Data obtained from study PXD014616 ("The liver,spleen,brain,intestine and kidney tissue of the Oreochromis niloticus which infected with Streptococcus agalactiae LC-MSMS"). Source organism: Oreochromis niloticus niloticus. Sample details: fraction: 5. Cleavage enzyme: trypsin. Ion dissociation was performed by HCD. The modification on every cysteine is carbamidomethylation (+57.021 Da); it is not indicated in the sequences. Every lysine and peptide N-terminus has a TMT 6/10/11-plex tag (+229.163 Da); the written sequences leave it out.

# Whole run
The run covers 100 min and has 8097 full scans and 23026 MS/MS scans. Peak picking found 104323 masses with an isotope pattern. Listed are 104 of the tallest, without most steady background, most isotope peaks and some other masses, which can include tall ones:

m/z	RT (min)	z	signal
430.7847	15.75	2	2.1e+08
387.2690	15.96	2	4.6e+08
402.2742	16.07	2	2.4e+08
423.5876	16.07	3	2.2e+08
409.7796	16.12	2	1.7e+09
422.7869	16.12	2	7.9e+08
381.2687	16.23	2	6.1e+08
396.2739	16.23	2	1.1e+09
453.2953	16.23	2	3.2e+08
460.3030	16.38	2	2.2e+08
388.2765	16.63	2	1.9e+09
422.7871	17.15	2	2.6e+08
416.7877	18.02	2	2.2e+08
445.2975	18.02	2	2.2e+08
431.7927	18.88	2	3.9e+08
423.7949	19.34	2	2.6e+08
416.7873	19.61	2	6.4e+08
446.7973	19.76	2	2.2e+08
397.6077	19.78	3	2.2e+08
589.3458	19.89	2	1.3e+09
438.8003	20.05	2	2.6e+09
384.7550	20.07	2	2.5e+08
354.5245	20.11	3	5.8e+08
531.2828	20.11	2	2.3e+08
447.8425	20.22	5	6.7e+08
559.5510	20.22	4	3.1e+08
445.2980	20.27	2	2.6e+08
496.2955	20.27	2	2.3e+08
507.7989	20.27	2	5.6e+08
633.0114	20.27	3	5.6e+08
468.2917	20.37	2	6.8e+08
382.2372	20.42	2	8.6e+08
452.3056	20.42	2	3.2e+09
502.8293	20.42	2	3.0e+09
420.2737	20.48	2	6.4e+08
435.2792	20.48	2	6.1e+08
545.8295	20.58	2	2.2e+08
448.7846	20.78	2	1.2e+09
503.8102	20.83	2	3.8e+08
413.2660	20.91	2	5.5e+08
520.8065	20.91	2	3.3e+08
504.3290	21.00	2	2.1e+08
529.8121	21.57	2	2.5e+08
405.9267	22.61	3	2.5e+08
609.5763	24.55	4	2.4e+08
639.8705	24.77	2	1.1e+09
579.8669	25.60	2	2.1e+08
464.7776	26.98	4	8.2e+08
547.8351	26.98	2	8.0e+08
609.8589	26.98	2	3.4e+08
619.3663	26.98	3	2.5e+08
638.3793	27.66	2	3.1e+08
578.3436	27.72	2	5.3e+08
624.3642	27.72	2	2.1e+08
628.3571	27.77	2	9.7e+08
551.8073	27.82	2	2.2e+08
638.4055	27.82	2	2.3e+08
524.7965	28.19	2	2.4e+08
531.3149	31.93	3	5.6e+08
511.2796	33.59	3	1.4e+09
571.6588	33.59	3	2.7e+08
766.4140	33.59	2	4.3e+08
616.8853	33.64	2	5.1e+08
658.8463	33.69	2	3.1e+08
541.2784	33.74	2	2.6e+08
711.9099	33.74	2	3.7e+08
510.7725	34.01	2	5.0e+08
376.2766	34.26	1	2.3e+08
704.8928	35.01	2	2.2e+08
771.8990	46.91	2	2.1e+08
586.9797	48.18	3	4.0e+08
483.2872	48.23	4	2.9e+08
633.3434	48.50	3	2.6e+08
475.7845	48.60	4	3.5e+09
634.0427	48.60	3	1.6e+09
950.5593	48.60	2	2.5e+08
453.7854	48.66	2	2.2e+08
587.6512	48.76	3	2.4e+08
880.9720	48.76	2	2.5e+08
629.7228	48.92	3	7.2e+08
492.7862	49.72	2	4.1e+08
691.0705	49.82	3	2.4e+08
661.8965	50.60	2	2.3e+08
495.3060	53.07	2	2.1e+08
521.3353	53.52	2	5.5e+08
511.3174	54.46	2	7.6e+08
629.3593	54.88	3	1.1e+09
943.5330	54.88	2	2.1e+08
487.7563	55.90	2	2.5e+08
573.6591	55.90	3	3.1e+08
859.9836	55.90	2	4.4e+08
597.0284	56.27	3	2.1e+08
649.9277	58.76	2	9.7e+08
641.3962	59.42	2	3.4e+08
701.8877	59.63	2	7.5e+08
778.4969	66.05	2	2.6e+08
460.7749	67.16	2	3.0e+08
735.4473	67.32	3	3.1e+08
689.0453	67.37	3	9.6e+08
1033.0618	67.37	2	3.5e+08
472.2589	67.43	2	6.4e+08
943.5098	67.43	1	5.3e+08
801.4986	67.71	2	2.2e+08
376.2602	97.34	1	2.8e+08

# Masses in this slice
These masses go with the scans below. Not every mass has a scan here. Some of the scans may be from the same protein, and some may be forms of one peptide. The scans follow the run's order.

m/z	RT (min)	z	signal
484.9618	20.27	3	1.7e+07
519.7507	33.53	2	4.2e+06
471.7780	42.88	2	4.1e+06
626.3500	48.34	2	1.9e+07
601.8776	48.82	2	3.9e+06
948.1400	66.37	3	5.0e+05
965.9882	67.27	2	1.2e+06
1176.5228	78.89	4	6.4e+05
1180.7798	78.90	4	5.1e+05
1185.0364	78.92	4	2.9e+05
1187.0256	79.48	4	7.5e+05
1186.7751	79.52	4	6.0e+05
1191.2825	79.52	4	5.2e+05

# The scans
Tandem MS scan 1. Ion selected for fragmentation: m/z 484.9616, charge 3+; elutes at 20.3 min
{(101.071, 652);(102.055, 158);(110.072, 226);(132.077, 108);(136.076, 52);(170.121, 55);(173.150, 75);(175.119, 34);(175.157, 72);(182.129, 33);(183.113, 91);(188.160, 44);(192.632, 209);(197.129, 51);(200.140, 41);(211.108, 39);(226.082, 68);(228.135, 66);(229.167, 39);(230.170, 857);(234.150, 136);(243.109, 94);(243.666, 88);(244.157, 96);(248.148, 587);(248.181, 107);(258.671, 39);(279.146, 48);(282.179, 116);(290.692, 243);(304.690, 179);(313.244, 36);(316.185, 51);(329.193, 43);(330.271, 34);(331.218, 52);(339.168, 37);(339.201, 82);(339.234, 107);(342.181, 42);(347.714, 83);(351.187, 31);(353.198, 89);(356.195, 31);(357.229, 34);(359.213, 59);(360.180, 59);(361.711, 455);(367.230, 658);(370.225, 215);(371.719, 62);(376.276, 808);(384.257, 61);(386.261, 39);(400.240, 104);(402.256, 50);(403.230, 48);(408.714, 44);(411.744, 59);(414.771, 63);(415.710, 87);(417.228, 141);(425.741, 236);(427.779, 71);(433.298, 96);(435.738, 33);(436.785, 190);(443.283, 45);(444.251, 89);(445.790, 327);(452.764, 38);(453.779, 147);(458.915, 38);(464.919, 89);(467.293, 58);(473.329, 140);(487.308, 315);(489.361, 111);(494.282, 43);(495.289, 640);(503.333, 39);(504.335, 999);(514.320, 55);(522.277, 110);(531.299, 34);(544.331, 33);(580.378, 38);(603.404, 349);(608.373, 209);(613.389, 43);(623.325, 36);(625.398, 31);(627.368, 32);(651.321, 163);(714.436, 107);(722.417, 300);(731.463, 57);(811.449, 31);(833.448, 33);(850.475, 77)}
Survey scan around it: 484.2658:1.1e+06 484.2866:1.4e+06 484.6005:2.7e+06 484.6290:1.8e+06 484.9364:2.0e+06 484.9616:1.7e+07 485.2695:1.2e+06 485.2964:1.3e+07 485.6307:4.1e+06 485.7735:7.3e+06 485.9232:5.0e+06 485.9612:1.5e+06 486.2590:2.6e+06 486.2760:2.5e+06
Matched peaks: {"101.071": "imm Q", "110.072": "imm H", "200.140": "internal LN-28", "228.135": "internal LN", "230.170": "cleaved tag", "243.109": "internal NQ", "244.157": "y(2)-17^2", "248.148": "b(2)^2", "304.690": "b(3)^2", "339.234": "a(1)", "342.181": "internal NQV", "353.198": "b(4)-17^2", "356.195": "internal QLN", "361.711": "b(4)^2", "367.230": "b(1)", "376.276": "y(1)", "417.228": "b(5)-17^2", "425.741": "b(5)^2", "467.293": "a(2)", "487.308": "y(2)-17", "495.289": "b(2)", "504.335": "y(2)", "580.378": "a(3)", "603.404": "y(3)", "608.373": "b(3)", "714.436": "y(4)-17", "722.417": "b(4)", "731.463": "y(4)", "833.448": "b(5)-17", "850.475": "b(5)"}
Peptide call: HQLNQVQK
Match confidence: 0.99
Protein: Perilipin (plin3, I3JAM0)

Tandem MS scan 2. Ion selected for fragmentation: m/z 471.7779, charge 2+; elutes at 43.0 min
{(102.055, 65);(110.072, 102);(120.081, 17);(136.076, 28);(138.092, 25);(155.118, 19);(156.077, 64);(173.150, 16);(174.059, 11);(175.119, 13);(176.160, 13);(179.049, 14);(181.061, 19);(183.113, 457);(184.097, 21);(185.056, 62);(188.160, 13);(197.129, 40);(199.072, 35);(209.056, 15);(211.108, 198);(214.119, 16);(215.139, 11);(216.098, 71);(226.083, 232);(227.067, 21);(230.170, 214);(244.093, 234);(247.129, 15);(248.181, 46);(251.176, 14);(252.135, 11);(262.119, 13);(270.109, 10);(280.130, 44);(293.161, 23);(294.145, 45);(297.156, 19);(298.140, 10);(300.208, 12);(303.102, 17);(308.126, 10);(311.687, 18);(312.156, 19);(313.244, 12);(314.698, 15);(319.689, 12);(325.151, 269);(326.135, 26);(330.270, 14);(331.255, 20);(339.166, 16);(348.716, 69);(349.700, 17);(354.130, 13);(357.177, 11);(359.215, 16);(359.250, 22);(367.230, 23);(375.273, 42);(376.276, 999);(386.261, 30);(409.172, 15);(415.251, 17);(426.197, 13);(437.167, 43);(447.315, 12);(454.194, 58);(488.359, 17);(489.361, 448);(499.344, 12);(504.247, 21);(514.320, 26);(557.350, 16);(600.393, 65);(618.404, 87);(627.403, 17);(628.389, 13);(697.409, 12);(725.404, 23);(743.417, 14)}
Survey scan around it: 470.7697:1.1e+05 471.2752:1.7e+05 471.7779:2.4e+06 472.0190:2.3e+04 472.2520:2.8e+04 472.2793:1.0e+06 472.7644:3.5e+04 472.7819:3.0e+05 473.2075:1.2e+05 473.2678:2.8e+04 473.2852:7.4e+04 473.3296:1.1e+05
Matched peaks: nothing assigned
Peptide call: not identified

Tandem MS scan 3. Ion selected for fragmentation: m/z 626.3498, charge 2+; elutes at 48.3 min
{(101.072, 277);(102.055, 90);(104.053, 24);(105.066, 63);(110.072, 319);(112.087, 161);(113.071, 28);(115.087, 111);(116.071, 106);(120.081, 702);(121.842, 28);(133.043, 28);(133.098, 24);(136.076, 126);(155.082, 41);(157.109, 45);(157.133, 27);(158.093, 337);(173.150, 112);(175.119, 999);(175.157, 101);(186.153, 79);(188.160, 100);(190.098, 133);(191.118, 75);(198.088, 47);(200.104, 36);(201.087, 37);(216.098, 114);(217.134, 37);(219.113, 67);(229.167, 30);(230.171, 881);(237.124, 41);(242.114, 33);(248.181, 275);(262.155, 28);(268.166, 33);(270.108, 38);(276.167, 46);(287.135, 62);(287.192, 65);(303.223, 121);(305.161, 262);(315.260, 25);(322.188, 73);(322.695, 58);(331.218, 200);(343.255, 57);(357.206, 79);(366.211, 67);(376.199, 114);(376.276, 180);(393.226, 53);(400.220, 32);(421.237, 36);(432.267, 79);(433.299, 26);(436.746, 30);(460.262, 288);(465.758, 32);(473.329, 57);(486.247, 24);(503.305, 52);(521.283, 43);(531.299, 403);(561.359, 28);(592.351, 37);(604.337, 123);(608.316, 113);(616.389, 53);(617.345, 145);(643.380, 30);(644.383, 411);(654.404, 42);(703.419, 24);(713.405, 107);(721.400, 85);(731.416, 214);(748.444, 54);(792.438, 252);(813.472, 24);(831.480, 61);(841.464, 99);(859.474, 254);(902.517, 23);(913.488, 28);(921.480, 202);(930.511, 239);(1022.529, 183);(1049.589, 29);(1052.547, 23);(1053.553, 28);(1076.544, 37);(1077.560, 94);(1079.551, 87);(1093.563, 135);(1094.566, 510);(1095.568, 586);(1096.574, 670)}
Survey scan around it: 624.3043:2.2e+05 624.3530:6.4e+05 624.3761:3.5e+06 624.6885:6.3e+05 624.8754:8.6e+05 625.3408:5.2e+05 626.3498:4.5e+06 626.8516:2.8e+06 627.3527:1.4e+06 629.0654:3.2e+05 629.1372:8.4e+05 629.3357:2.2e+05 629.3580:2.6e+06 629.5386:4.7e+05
Matched peaks: {"101.072": "imm Q", "102.055": "imm E", "112.087": "imm R-17", "120.081": "imm F", "157.109": "y(1)-18", "158.093": "y(1)-17", "175.119": "y(1)", "191.118": "internal AF-28", "198.088": "internal SQ-18", "200.104": "internal QA", "201.087": "internal EA", "216.098": "internal SQ", "219.113": "internal AF", "230.171": "cleaved tag", "287.135": "internal SQA", "303.223": "a(1)", "305.161": "y(2)-17", "322.188": "y(2)", "331.218": "b(1)", "376.199": "y(3)-17", "393.226": "y(3)", "400.220": "internal ALSQ", "432.267": "a(2)", "460.262": "b(2)", "503.305": "a(3)", "521.283": "y(4)", "531.299": "b(3)", "608.316": "y(5)", "616.389": "a(4)", "617.345": "prec-18^2", "644.383": "b(4)", "703.419": "a(5)", "713.405": "b(5)-18", "721.400": "y(6)", "731.416": "b(5)", "792.438": "y(7)", "831.480": "a(6)", "841.464": "b(6)-18", "859.474": "b(6)", "902.517": "a(7)", "913.488": "b(7)-17", "921.480": "y(8)", "930.511": "b(7)"}
Peptide call: TEALSQAFR
Match confidence: 0.99
Protein: RuvB-like helicase (RUVBL2, A0A669CNU9)

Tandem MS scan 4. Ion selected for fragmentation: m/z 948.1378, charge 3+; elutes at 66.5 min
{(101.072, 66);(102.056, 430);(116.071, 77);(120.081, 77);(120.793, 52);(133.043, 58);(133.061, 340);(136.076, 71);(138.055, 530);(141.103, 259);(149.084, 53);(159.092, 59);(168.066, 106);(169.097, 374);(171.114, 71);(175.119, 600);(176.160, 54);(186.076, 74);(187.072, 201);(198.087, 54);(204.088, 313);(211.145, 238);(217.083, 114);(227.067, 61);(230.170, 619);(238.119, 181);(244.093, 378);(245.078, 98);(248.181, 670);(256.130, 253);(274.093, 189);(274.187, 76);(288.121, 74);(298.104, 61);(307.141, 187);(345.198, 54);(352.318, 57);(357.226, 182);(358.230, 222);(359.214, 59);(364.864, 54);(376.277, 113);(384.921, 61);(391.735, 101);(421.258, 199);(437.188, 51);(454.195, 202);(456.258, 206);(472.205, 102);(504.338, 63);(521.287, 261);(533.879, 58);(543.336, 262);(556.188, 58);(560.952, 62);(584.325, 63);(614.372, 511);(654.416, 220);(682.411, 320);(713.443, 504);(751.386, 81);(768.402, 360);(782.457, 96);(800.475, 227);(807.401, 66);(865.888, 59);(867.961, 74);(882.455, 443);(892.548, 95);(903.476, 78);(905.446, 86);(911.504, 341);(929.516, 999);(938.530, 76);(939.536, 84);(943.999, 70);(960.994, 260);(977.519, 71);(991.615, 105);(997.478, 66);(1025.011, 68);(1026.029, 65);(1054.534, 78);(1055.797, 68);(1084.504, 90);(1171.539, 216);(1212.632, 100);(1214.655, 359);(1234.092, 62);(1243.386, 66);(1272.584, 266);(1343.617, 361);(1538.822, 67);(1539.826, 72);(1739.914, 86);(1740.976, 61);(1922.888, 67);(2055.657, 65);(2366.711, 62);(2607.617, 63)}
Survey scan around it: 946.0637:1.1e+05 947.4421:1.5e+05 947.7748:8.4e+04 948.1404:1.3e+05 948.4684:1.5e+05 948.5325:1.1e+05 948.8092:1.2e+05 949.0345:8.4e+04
Matched peaks: {"102.056": "imm E", "120.081": "imm F", "136.076": "imm Y", "175.119": "y(1)", "230.170": "cleaved tag", "238.119": "internal PAS-18", "256.130": "internal PAS", "274.187": "y(2)", "359.214": "b(1)", "421.258": "y(3)", "472.205": "internal PASSE", "543.336": "b(3)", "584.325": "y(4)", "614.372": "b(4)", "713.443": "b(5)", "751.386": "y(6)-17", "768.402": "y(6)", "782.457": "b(6)-18", "800.475": "b(6)", "882.455": "y(7)", "911.504": "b(7)-18", "929.516": "b(7)", "997.478": "y(8)", "1084.504": "y(9)", "1171.539": "y(10)", "1234.092": "y(24)-17^2", "1272.584": "y(11)", "1343.617": "y(12)"}
Peptide call: ELAAVSEPASSEVATSSDNPSYFVR
Match confidence: 0.99
Protein: Perilipin (plin3, I3JAM0)
Probable second peptide in the scan: QGGPIPIVPTADFQAR (2+), giving y(4) 521.287, b(5) 682.411, b(7) 892.548, y(8) 905.446, b(8) 991.615, y(11) 1214.655

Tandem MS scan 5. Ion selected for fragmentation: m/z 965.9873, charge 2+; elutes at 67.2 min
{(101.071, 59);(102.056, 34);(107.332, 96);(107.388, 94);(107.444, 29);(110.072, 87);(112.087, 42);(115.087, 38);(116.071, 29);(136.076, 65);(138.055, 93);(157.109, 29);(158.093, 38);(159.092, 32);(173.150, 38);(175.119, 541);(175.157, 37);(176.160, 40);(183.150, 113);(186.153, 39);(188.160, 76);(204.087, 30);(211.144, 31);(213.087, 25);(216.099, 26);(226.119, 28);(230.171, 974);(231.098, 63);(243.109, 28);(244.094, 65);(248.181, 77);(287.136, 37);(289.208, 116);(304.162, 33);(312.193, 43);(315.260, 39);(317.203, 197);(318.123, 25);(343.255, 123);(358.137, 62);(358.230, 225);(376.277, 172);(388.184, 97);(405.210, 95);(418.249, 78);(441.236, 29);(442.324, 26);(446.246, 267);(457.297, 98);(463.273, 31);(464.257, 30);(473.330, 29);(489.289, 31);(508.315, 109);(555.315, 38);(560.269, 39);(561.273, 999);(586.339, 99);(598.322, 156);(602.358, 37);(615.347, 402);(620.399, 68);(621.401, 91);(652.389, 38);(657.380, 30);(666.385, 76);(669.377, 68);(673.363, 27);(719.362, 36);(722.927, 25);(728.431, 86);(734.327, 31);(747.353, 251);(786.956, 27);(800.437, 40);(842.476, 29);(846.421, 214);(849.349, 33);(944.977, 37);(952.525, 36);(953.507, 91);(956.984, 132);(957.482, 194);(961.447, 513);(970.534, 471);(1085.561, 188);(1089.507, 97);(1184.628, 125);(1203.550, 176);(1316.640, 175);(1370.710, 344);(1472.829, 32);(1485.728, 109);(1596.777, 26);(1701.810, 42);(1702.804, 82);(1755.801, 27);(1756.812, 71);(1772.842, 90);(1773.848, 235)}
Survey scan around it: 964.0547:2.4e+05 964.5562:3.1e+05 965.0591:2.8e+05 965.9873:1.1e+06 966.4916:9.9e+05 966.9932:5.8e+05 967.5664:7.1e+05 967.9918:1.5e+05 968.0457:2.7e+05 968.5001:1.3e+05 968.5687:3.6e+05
Matched peaks: {"101.071": "imm Q", "102.056": "imm E", "112.087": "imm R-17", "157.109": "y(1)-18", "158.093": "y(1)-17", "159.092": "imm W", "175.119": "y(1)", "183.150": "internal LP-28", "211.144": "internal LP", "213.087": "internal TE-18", "216.099": "internal DQ-28", "230.171": "cleaved tag", "231.098": "internal TE", "243.109": "internal QN", "244.094": "internal DQ", "287.136": "y(2)-17", "289.208": "a(1)", "304.162": "y(2)", "312.193": "internal PLT", "317.203": "b(1)", "358.137": "internal DQN", "388.184": "y(3)-17", "405.210": "y(3)", "418.249": "a(2)", "441.236": "internal PLTE", "446.246": "b(2)", "561.273": "b(3)", "598.322": "y(5)-17", "615.347": "y(5)", "719.362": "a(4)", "728.431": "y(6)", "747.353": "b(4)", "842.476": "y(7)", "846.421": "b(5)", "952.525": "y(8)-18", "953.507": "y(8)-17", "956.984": "prec-18^2", "957.482": "prec-17^2", "961.447": "b(6)", "970.534": "y(8)", "1085.561": "y(9)", "1089.507": "b(7)", "1184.628": "y(10)", "1203.550": "b(8)", "1316.640": "b(9)", "1370.710": "y(11)", "1485.728": "y(12)", "1596.777": "y(13)-18"}
Peptide call: SEDWVDQNLPLTER
Match confidence: 0.99
Protein: Perilipin (plin3, I3JAM0)

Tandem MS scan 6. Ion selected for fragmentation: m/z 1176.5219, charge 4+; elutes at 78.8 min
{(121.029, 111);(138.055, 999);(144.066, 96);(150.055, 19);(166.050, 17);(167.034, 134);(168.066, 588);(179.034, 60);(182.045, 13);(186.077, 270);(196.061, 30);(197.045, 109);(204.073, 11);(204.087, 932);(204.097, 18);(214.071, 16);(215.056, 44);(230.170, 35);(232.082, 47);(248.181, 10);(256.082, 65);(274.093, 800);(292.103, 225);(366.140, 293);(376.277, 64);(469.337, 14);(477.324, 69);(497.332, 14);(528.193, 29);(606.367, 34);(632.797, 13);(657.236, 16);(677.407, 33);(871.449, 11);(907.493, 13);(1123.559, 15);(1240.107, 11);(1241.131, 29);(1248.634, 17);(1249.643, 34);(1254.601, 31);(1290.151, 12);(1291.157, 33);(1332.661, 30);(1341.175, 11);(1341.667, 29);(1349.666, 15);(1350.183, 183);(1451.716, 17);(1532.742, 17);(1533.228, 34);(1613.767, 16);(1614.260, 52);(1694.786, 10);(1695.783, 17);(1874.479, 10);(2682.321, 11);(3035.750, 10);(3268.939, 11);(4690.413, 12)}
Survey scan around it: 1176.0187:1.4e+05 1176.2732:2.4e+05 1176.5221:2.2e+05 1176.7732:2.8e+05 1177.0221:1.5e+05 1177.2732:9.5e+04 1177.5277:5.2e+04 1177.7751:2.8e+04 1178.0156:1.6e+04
Matched peaks: {"138.055": "HexNAc fragment", "144.066": "HexNAc fragment", "168.066": "HexNAc-2H2O", "186.077": "HexNAc-H2O", "204.087": "HexNAc", "230.170": "cleaved tag", "274.093": "NeuAc-H2O", "292.103": "NeuAc", "366.140": "HexHexNAc", "376.277": "y(1)", "469.337": "a(3)", "477.324": "y(2)", "497.332": "b(3)", "528.193": "Hex2HexNAc", "606.367": "y(3)", "657.236": "HexHexNAcNeuAc", "677.407": "y(4)", "907.493": "y(6)", "1123.559": "y(8)", "1248.634": "Y0^2", "1254.601": "y(9)", "1349.666": "y(10)-18", "1350.183": "Y1^2", "1451.716": "Y2^2", "1532.742": "Y3^2", "1613.767": "Y4^2", "1614.260": "Y4^2+i", "1694.786": "Y5^2"}
Peptide call: GPISCN(HexNAc4Hex5NeuAc2)ATVLMSETEAETK with an M+2 precursor
Match confidence: 0.90
Protein: Kininogen-1 (kng1, I3JNT9)

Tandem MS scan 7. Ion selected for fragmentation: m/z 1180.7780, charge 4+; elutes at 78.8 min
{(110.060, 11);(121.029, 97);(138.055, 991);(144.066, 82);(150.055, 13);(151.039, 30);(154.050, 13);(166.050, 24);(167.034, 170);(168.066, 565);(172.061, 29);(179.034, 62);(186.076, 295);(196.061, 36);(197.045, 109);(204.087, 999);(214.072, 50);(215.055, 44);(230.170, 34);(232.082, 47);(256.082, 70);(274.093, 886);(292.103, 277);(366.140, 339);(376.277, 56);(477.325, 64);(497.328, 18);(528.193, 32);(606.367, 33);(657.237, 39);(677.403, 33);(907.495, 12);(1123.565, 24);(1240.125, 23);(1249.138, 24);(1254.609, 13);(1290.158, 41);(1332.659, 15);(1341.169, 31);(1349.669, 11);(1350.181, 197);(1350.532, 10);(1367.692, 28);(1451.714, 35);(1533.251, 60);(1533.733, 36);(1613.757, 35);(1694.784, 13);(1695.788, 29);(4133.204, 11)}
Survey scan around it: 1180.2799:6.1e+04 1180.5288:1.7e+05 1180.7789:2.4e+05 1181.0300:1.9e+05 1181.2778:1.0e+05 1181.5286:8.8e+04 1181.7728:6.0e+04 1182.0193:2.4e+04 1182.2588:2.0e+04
Matched peaks: {"138.055": "HexNAc fragment", "144.066": "HexNAc fragment", "168.066": "HexNAc-2H2O", "186.076": "HexNAc-H2O", "204.087": "HexNAc", "230.170": "cleaved tag", "366.140": "HexHexNAc", "376.277": "y(1)", "477.325": "y(2)", "497.328": "b(3)", "528.193": "Hex2HexNAc", "606.367": "y(3)", "677.403": "y(4)", "907.495": "y(6)", "1123.565": "y(8)", "1254.609": "y(9)", "1349.669": "y(10)-18", "1350.181": "Y1^2", "1367.692": "y(10)", "1451.714": "Y2^2", "1613.757": "Y4^2", "1694.784": "Y5^2"}
Peptide call: GPISCNATVLMSETEAETK, glycosylated (about 2223 Da of glycan, composition uncertain), taking the precursor as the M+1 isotope peak
Match confidence: 0.90
Protein: Kininogen-1 (kng1, I3JNT9)

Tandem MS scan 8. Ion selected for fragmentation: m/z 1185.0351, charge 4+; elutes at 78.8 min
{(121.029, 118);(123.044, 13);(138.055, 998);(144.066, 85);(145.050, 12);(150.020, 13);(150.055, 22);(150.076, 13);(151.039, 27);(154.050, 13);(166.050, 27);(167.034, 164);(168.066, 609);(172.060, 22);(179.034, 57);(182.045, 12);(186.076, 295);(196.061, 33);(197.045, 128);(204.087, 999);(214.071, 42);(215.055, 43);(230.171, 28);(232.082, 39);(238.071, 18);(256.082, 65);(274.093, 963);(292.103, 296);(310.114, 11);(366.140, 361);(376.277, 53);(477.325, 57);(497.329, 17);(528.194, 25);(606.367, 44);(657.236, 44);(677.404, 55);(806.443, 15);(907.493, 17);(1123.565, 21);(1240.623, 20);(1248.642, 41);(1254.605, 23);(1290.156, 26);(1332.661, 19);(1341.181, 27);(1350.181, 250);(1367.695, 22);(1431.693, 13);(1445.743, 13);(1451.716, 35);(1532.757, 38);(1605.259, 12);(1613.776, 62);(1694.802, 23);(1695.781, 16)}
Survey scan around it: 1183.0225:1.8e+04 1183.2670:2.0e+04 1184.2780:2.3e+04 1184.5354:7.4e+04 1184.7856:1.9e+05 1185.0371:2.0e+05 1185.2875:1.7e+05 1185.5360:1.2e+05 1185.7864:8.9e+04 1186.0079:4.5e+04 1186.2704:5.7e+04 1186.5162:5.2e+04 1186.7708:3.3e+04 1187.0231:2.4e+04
Matched peaks: {"138.055": "HexNAc fragment", "144.066": "HexNAc fragment", "168.066": "HexNAc-2H2O", "186.076": "HexNAc-H2O", "204.087": "HexNAc", "230.171": "cleaved tag", "366.140": "HexHexNAc", "376.277": "y(1)", "477.325": "y(2)", "497.329": "b(3)", "528.194": "Hex2HexNAc", "606.367": "y(3)", "677.404": "y(4)", "806.443": "y(5)", "907.493": "y(6)", "1123.565": "y(8)", "1248.642": "Y0^2", "1254.605": "y(9)", "1350.181": "Y1^2", "1367.695": "y(10)", "1451.716": "Y2^2", "1532.757": "Y3^2", "1613.776": "Y4^2", "1694.802": "Y5^2"}
Peptide call: GPISCNATVLMSETEAETK carrying about 2239 Da of N-glycan of unsettled composition, taking the precursor as the M+2 isotope peak
Match confidence: 0.90
Protein: Kininogen-1 (kng1, I3JNT9)

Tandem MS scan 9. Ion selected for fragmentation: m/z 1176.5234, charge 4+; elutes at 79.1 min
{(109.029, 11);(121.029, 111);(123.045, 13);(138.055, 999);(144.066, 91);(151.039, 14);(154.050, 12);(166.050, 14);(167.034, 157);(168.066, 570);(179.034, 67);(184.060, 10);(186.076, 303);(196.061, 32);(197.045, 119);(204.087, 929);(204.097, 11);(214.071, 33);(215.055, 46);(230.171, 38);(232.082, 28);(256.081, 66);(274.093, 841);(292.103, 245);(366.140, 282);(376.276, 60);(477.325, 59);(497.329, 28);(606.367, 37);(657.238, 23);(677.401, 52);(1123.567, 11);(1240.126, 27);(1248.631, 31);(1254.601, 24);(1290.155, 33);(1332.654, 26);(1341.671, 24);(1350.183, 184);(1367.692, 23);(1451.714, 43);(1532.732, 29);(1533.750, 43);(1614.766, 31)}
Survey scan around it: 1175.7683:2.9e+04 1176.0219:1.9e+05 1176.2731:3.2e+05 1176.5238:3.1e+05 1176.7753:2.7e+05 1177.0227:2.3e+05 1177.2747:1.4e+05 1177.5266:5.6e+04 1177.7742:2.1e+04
Matched peaks: {"138.055": "HexNAc fragment", "144.066": "HexNAc fragment", "168.066": "HexNAc-2H2O", "186.076": "HexNAc-H2O", "204.087": "HexNAc", "230.171": "cleaved tag", "274.093": "NeuAc-H2O", "292.103": "NeuAc", "366.140": "HexHexNAc", "376.276": "y(1)", "477.325": "y(2)", "497.329": "b(3)", "606.367": "y(3)", "657.238": "HexHexNAcNeuAc", "677.401": "y(4)", "1123.567": "y(8)", "1248.631": "Y0^2", "1254.601": "y(9)", "1350.183": "Y1^2", "1367.692": "y(10)", "1451.714": "Y2^2"}
Peptide call: GPISCN(HexNAc4Hex5NeuAc2)ATVLMSETEAETK with an M+2 precursor
Match confidence: 0.90
Protein: Kininogen-1 (kng1, I3JNT9)

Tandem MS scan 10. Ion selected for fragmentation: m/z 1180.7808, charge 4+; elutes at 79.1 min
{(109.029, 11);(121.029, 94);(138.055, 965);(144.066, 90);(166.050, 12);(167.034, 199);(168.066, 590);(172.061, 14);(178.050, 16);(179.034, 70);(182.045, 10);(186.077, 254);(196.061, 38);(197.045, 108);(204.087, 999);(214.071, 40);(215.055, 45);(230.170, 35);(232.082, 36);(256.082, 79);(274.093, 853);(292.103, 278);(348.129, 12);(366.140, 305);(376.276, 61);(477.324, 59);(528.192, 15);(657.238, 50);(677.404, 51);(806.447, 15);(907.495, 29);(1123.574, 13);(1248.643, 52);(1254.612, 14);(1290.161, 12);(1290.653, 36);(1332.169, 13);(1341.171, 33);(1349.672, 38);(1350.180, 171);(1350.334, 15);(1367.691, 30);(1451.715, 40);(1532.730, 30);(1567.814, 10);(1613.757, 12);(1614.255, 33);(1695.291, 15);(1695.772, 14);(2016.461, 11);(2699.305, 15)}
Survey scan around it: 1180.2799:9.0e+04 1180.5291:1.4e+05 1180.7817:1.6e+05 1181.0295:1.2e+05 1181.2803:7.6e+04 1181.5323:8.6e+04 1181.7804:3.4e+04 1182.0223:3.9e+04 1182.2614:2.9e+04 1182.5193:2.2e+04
Matched peaks: {"138.055": "HexNAc fragment", "144.066": "HexNAc fragment", "168.066": "HexNAc-2H2O", "186.077": "HexNAc-H2O", "204.087": "HexNAc", "230.170": "cleaved tag", "366.140": "HexHexNAc", "376.276": "y(1)", "477.324": "y(2)", "528.192": "Hex2HexNAc", "677.404": "y(4)", "806.447": "y(5)", "907.495": "y(6)", "1123.574": "y(8)", "1248.643": "Y0^2", "1254.612": "y(9)", "1350.180": "Y1^2", "1367.691": "y(10)", "1451.715": "Y2^2", "1567.814": "y(12)"}
Peptide call: GPISCNATVLMSETEAETK carrying about 2223 Da of N-glycan of unsettled composition, taking the precursor as the M+1 isotope peak
Match confidence: 0.90
Protein: Kininogen-1 (kng1, I3JNT9)

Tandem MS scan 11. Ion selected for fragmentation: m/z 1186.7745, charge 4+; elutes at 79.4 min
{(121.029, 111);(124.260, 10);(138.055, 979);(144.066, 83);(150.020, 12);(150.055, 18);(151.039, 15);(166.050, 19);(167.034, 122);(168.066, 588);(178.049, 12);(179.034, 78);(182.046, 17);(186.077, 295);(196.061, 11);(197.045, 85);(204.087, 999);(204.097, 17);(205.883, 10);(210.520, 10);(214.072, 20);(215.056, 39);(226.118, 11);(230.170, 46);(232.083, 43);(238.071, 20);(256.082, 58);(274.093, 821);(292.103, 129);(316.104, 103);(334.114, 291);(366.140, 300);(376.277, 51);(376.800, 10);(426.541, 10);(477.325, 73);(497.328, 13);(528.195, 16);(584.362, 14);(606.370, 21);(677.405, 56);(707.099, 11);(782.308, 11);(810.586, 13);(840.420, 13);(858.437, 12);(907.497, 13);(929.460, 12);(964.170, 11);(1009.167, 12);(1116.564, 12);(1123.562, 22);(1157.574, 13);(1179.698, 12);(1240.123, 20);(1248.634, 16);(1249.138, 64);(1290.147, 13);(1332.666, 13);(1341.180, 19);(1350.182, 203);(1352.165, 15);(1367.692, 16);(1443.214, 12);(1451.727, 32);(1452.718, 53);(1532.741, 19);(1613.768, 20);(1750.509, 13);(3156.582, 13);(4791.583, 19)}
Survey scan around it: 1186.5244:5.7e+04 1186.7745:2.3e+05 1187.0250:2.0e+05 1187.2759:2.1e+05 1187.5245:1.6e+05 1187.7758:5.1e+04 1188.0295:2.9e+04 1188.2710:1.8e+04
Matched peaks: {"138.055": "HexNAc fragment", "144.066": "HexNAc fragment", "168.066": "HexNAc-2H2O", "186.077": "HexNAc-H2O", "204.087": "HexNAc", "230.170": "cleaved tag", "274.093": "NeuAc-H2O", "292.103": "NeuAc", "366.140": "HexHexNAc", "376.277": "y(1)", "477.325": "y(2)", "497.328": "b(3)", "528.195": "Hex2HexNAc", "584.362": "b(4)", "606.370": "y(3)", "677.405": "y(4)", "840.420": "b(6)-18", "858.437": "b(6)", "907.497": "y(6)", "1123.562": "y(8)", "1248.634": "Y0^2", "1249.138": "Y0^2+i", "1350.182": "Y1^2", "1367.692": "y(10)", "1451.727": "Y2^2", "1532.741": "Y3^2", "1613.768": "Y4^2"}
Peptide call: GPISCN(HexNAc5Hex4NeuAc2)ATVLMSETEAETK with an M+2 precursor
Match confidence: 0.90
Protein: Kininogen-1 (kng1, I3JNT9)

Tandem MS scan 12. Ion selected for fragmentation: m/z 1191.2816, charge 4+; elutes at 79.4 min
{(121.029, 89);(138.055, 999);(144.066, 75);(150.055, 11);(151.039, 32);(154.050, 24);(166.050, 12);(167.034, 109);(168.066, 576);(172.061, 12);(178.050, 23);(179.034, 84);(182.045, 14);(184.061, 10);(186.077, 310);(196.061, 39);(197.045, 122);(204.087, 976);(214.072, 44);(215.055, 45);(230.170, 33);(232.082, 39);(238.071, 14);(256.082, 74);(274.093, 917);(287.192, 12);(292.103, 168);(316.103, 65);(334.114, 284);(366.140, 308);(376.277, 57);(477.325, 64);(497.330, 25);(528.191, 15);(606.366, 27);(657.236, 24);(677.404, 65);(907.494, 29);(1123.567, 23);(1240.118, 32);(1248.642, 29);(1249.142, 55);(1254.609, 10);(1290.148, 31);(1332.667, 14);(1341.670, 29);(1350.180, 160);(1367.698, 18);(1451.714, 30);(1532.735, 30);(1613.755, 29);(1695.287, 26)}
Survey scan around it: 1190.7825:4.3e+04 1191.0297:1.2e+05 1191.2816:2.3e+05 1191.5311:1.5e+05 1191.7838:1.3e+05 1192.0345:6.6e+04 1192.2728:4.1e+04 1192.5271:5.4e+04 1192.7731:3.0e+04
Matched peaks: {"138.055": "HexNAc fragment", "144.066": "HexNAc fragment", "168.066": "HexNAc-2H2O", "186.077": "HexNAc-H2O", "204.087": "HexNAc", "230.170": "cleaved tag", "287.192": "b(1)", "366.140": "HexHexNAc", "376.277": "y(1)", "477.325": "y(2)", "497.330": "b(3)", "528.191": "Hex2HexNAc", "606.366": "y(3)", "677.404": "y(4)", "907.494": "y(6)", "1123.567": "y(8)", "1248.642": "Y0^2", "1249.142": "Y0^2+i", "1254.609": "y(9)", "1350.180": "Y1^2", "1367.698": "y(10)", "1451.714": "Y2^2", "1532.735": "Y3^2"}
Peptide call: GPISCNATVLMSETEAETK with an N-glycan of about 2264 Da, composition not settled, taking the precursor as the M+2 isotope peak
Match confidence: 0.90
Protein: Kininogen-1 (kng1, I3JNT9)

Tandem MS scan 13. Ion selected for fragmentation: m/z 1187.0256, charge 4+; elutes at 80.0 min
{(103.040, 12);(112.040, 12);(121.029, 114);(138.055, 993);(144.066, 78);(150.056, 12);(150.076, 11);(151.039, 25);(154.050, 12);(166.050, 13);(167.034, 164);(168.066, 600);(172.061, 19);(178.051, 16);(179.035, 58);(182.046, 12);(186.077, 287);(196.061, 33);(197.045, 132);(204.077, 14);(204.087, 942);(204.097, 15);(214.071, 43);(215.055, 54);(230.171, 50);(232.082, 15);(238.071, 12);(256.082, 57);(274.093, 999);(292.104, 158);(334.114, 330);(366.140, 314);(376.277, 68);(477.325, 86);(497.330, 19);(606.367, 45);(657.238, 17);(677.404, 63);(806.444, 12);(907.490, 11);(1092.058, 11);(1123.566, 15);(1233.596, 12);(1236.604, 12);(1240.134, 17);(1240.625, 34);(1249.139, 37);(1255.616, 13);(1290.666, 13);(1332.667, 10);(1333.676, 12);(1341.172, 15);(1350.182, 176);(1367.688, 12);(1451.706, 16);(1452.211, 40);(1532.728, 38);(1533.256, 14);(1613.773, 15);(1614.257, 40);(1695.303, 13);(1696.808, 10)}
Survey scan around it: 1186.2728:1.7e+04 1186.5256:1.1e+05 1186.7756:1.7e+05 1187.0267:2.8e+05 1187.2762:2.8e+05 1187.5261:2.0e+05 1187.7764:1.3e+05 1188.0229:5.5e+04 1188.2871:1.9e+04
Matched peaks: {"138.055": "HexNAc fragment", "144.066": "HexNAc fragment", "168.066": "HexNAc-2H2O", "186.077": "HexNAc-H2O", "204.087": "HexNAc", "230.171": "cleaved tag", "274.093": "NeuAc-H2O", "292.104": "NeuAc", "366.140": "HexHexNAc", "376.277": "y(1)", "477.325": "y(2)", "497.330": "b(3)", "606.367": "y(3)", "657.238": "HexHexNAcNeuAc", "677.404": "y(4)", "806.444": "y(5)", "907.490": "y(6)", "1123.566": "y(8)", "1236.604": "y(9)-18", "1350.182": "Y1^2", "1367.688": "y(10)", "1451.706": "Y2^2", "1452.211": "Y2^2+i", "1532.728": "Y3^2", "1613.773": "Y4^2"}
Peptide call: GPISCNATVLMSETEAETK carrying about 2247 Da of N-glycan of unsettled composition, taking the precursor as the M+2 isotope peak
Match confidence: 0.90
Protein: Kininogen-1 (kng1, I3JNT9)

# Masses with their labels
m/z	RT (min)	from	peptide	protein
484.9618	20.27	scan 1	HQLNQVQK	plin3
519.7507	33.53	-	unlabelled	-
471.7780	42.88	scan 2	unlabelled	-
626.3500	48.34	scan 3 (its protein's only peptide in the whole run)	TEALSQAFR	RUVBL2 (rests on one peptide)
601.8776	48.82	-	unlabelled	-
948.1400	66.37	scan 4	ELAAVSEPASSEVATSSDNPSYFVR	plin3
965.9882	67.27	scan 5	SEDWVDQNLPLTER	plin3
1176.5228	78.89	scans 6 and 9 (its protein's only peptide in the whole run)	GPISCN(HexNAc4Hex5NeuAc2)ATVLMSETEAETK with an M+2 precursor	kng1 (rests on one peptide)
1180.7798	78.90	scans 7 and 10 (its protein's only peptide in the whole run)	GPISCNATVLMSETEAETK plus an N-glycan near 2223 Da; its composition is open, taking the precursor as the M+1 isotope peak	kng1 (rests on one peptide)
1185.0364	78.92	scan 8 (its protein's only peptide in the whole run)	GPISCNATVLMSETEAETK plus an N-glycan near 2239 Da; its composition is open, taking the precursor as the M+2 isotope peak	kng1 (rests on one peptide)
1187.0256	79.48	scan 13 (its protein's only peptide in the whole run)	GPISCNATVLMSETEAETK with an N-glycan of about 2247 Da, composition not settled, taking the precursor as the M+2 isotope peak	kng1 (rests on one peptide)
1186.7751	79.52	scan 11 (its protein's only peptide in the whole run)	GPISCN(HexNAc5Hex4NeuAc2)ATVLMSETEAETK with an M+2 precursor	kng1 (rests on one peptide)
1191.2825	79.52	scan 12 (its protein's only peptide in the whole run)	GPISCNATVLMSETEAETK plus an N-glycan near 2264 Da; its composition is open, taking the precursor as the M+2 isotope peak	kng1 (rests on one peptide)

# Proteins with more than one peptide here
- Scans 1, 4 and 5: 3 peptides of Perilipin (plin3, I3JAM0). These scans cover residues 178-216 and 379-386 of its 428 residues.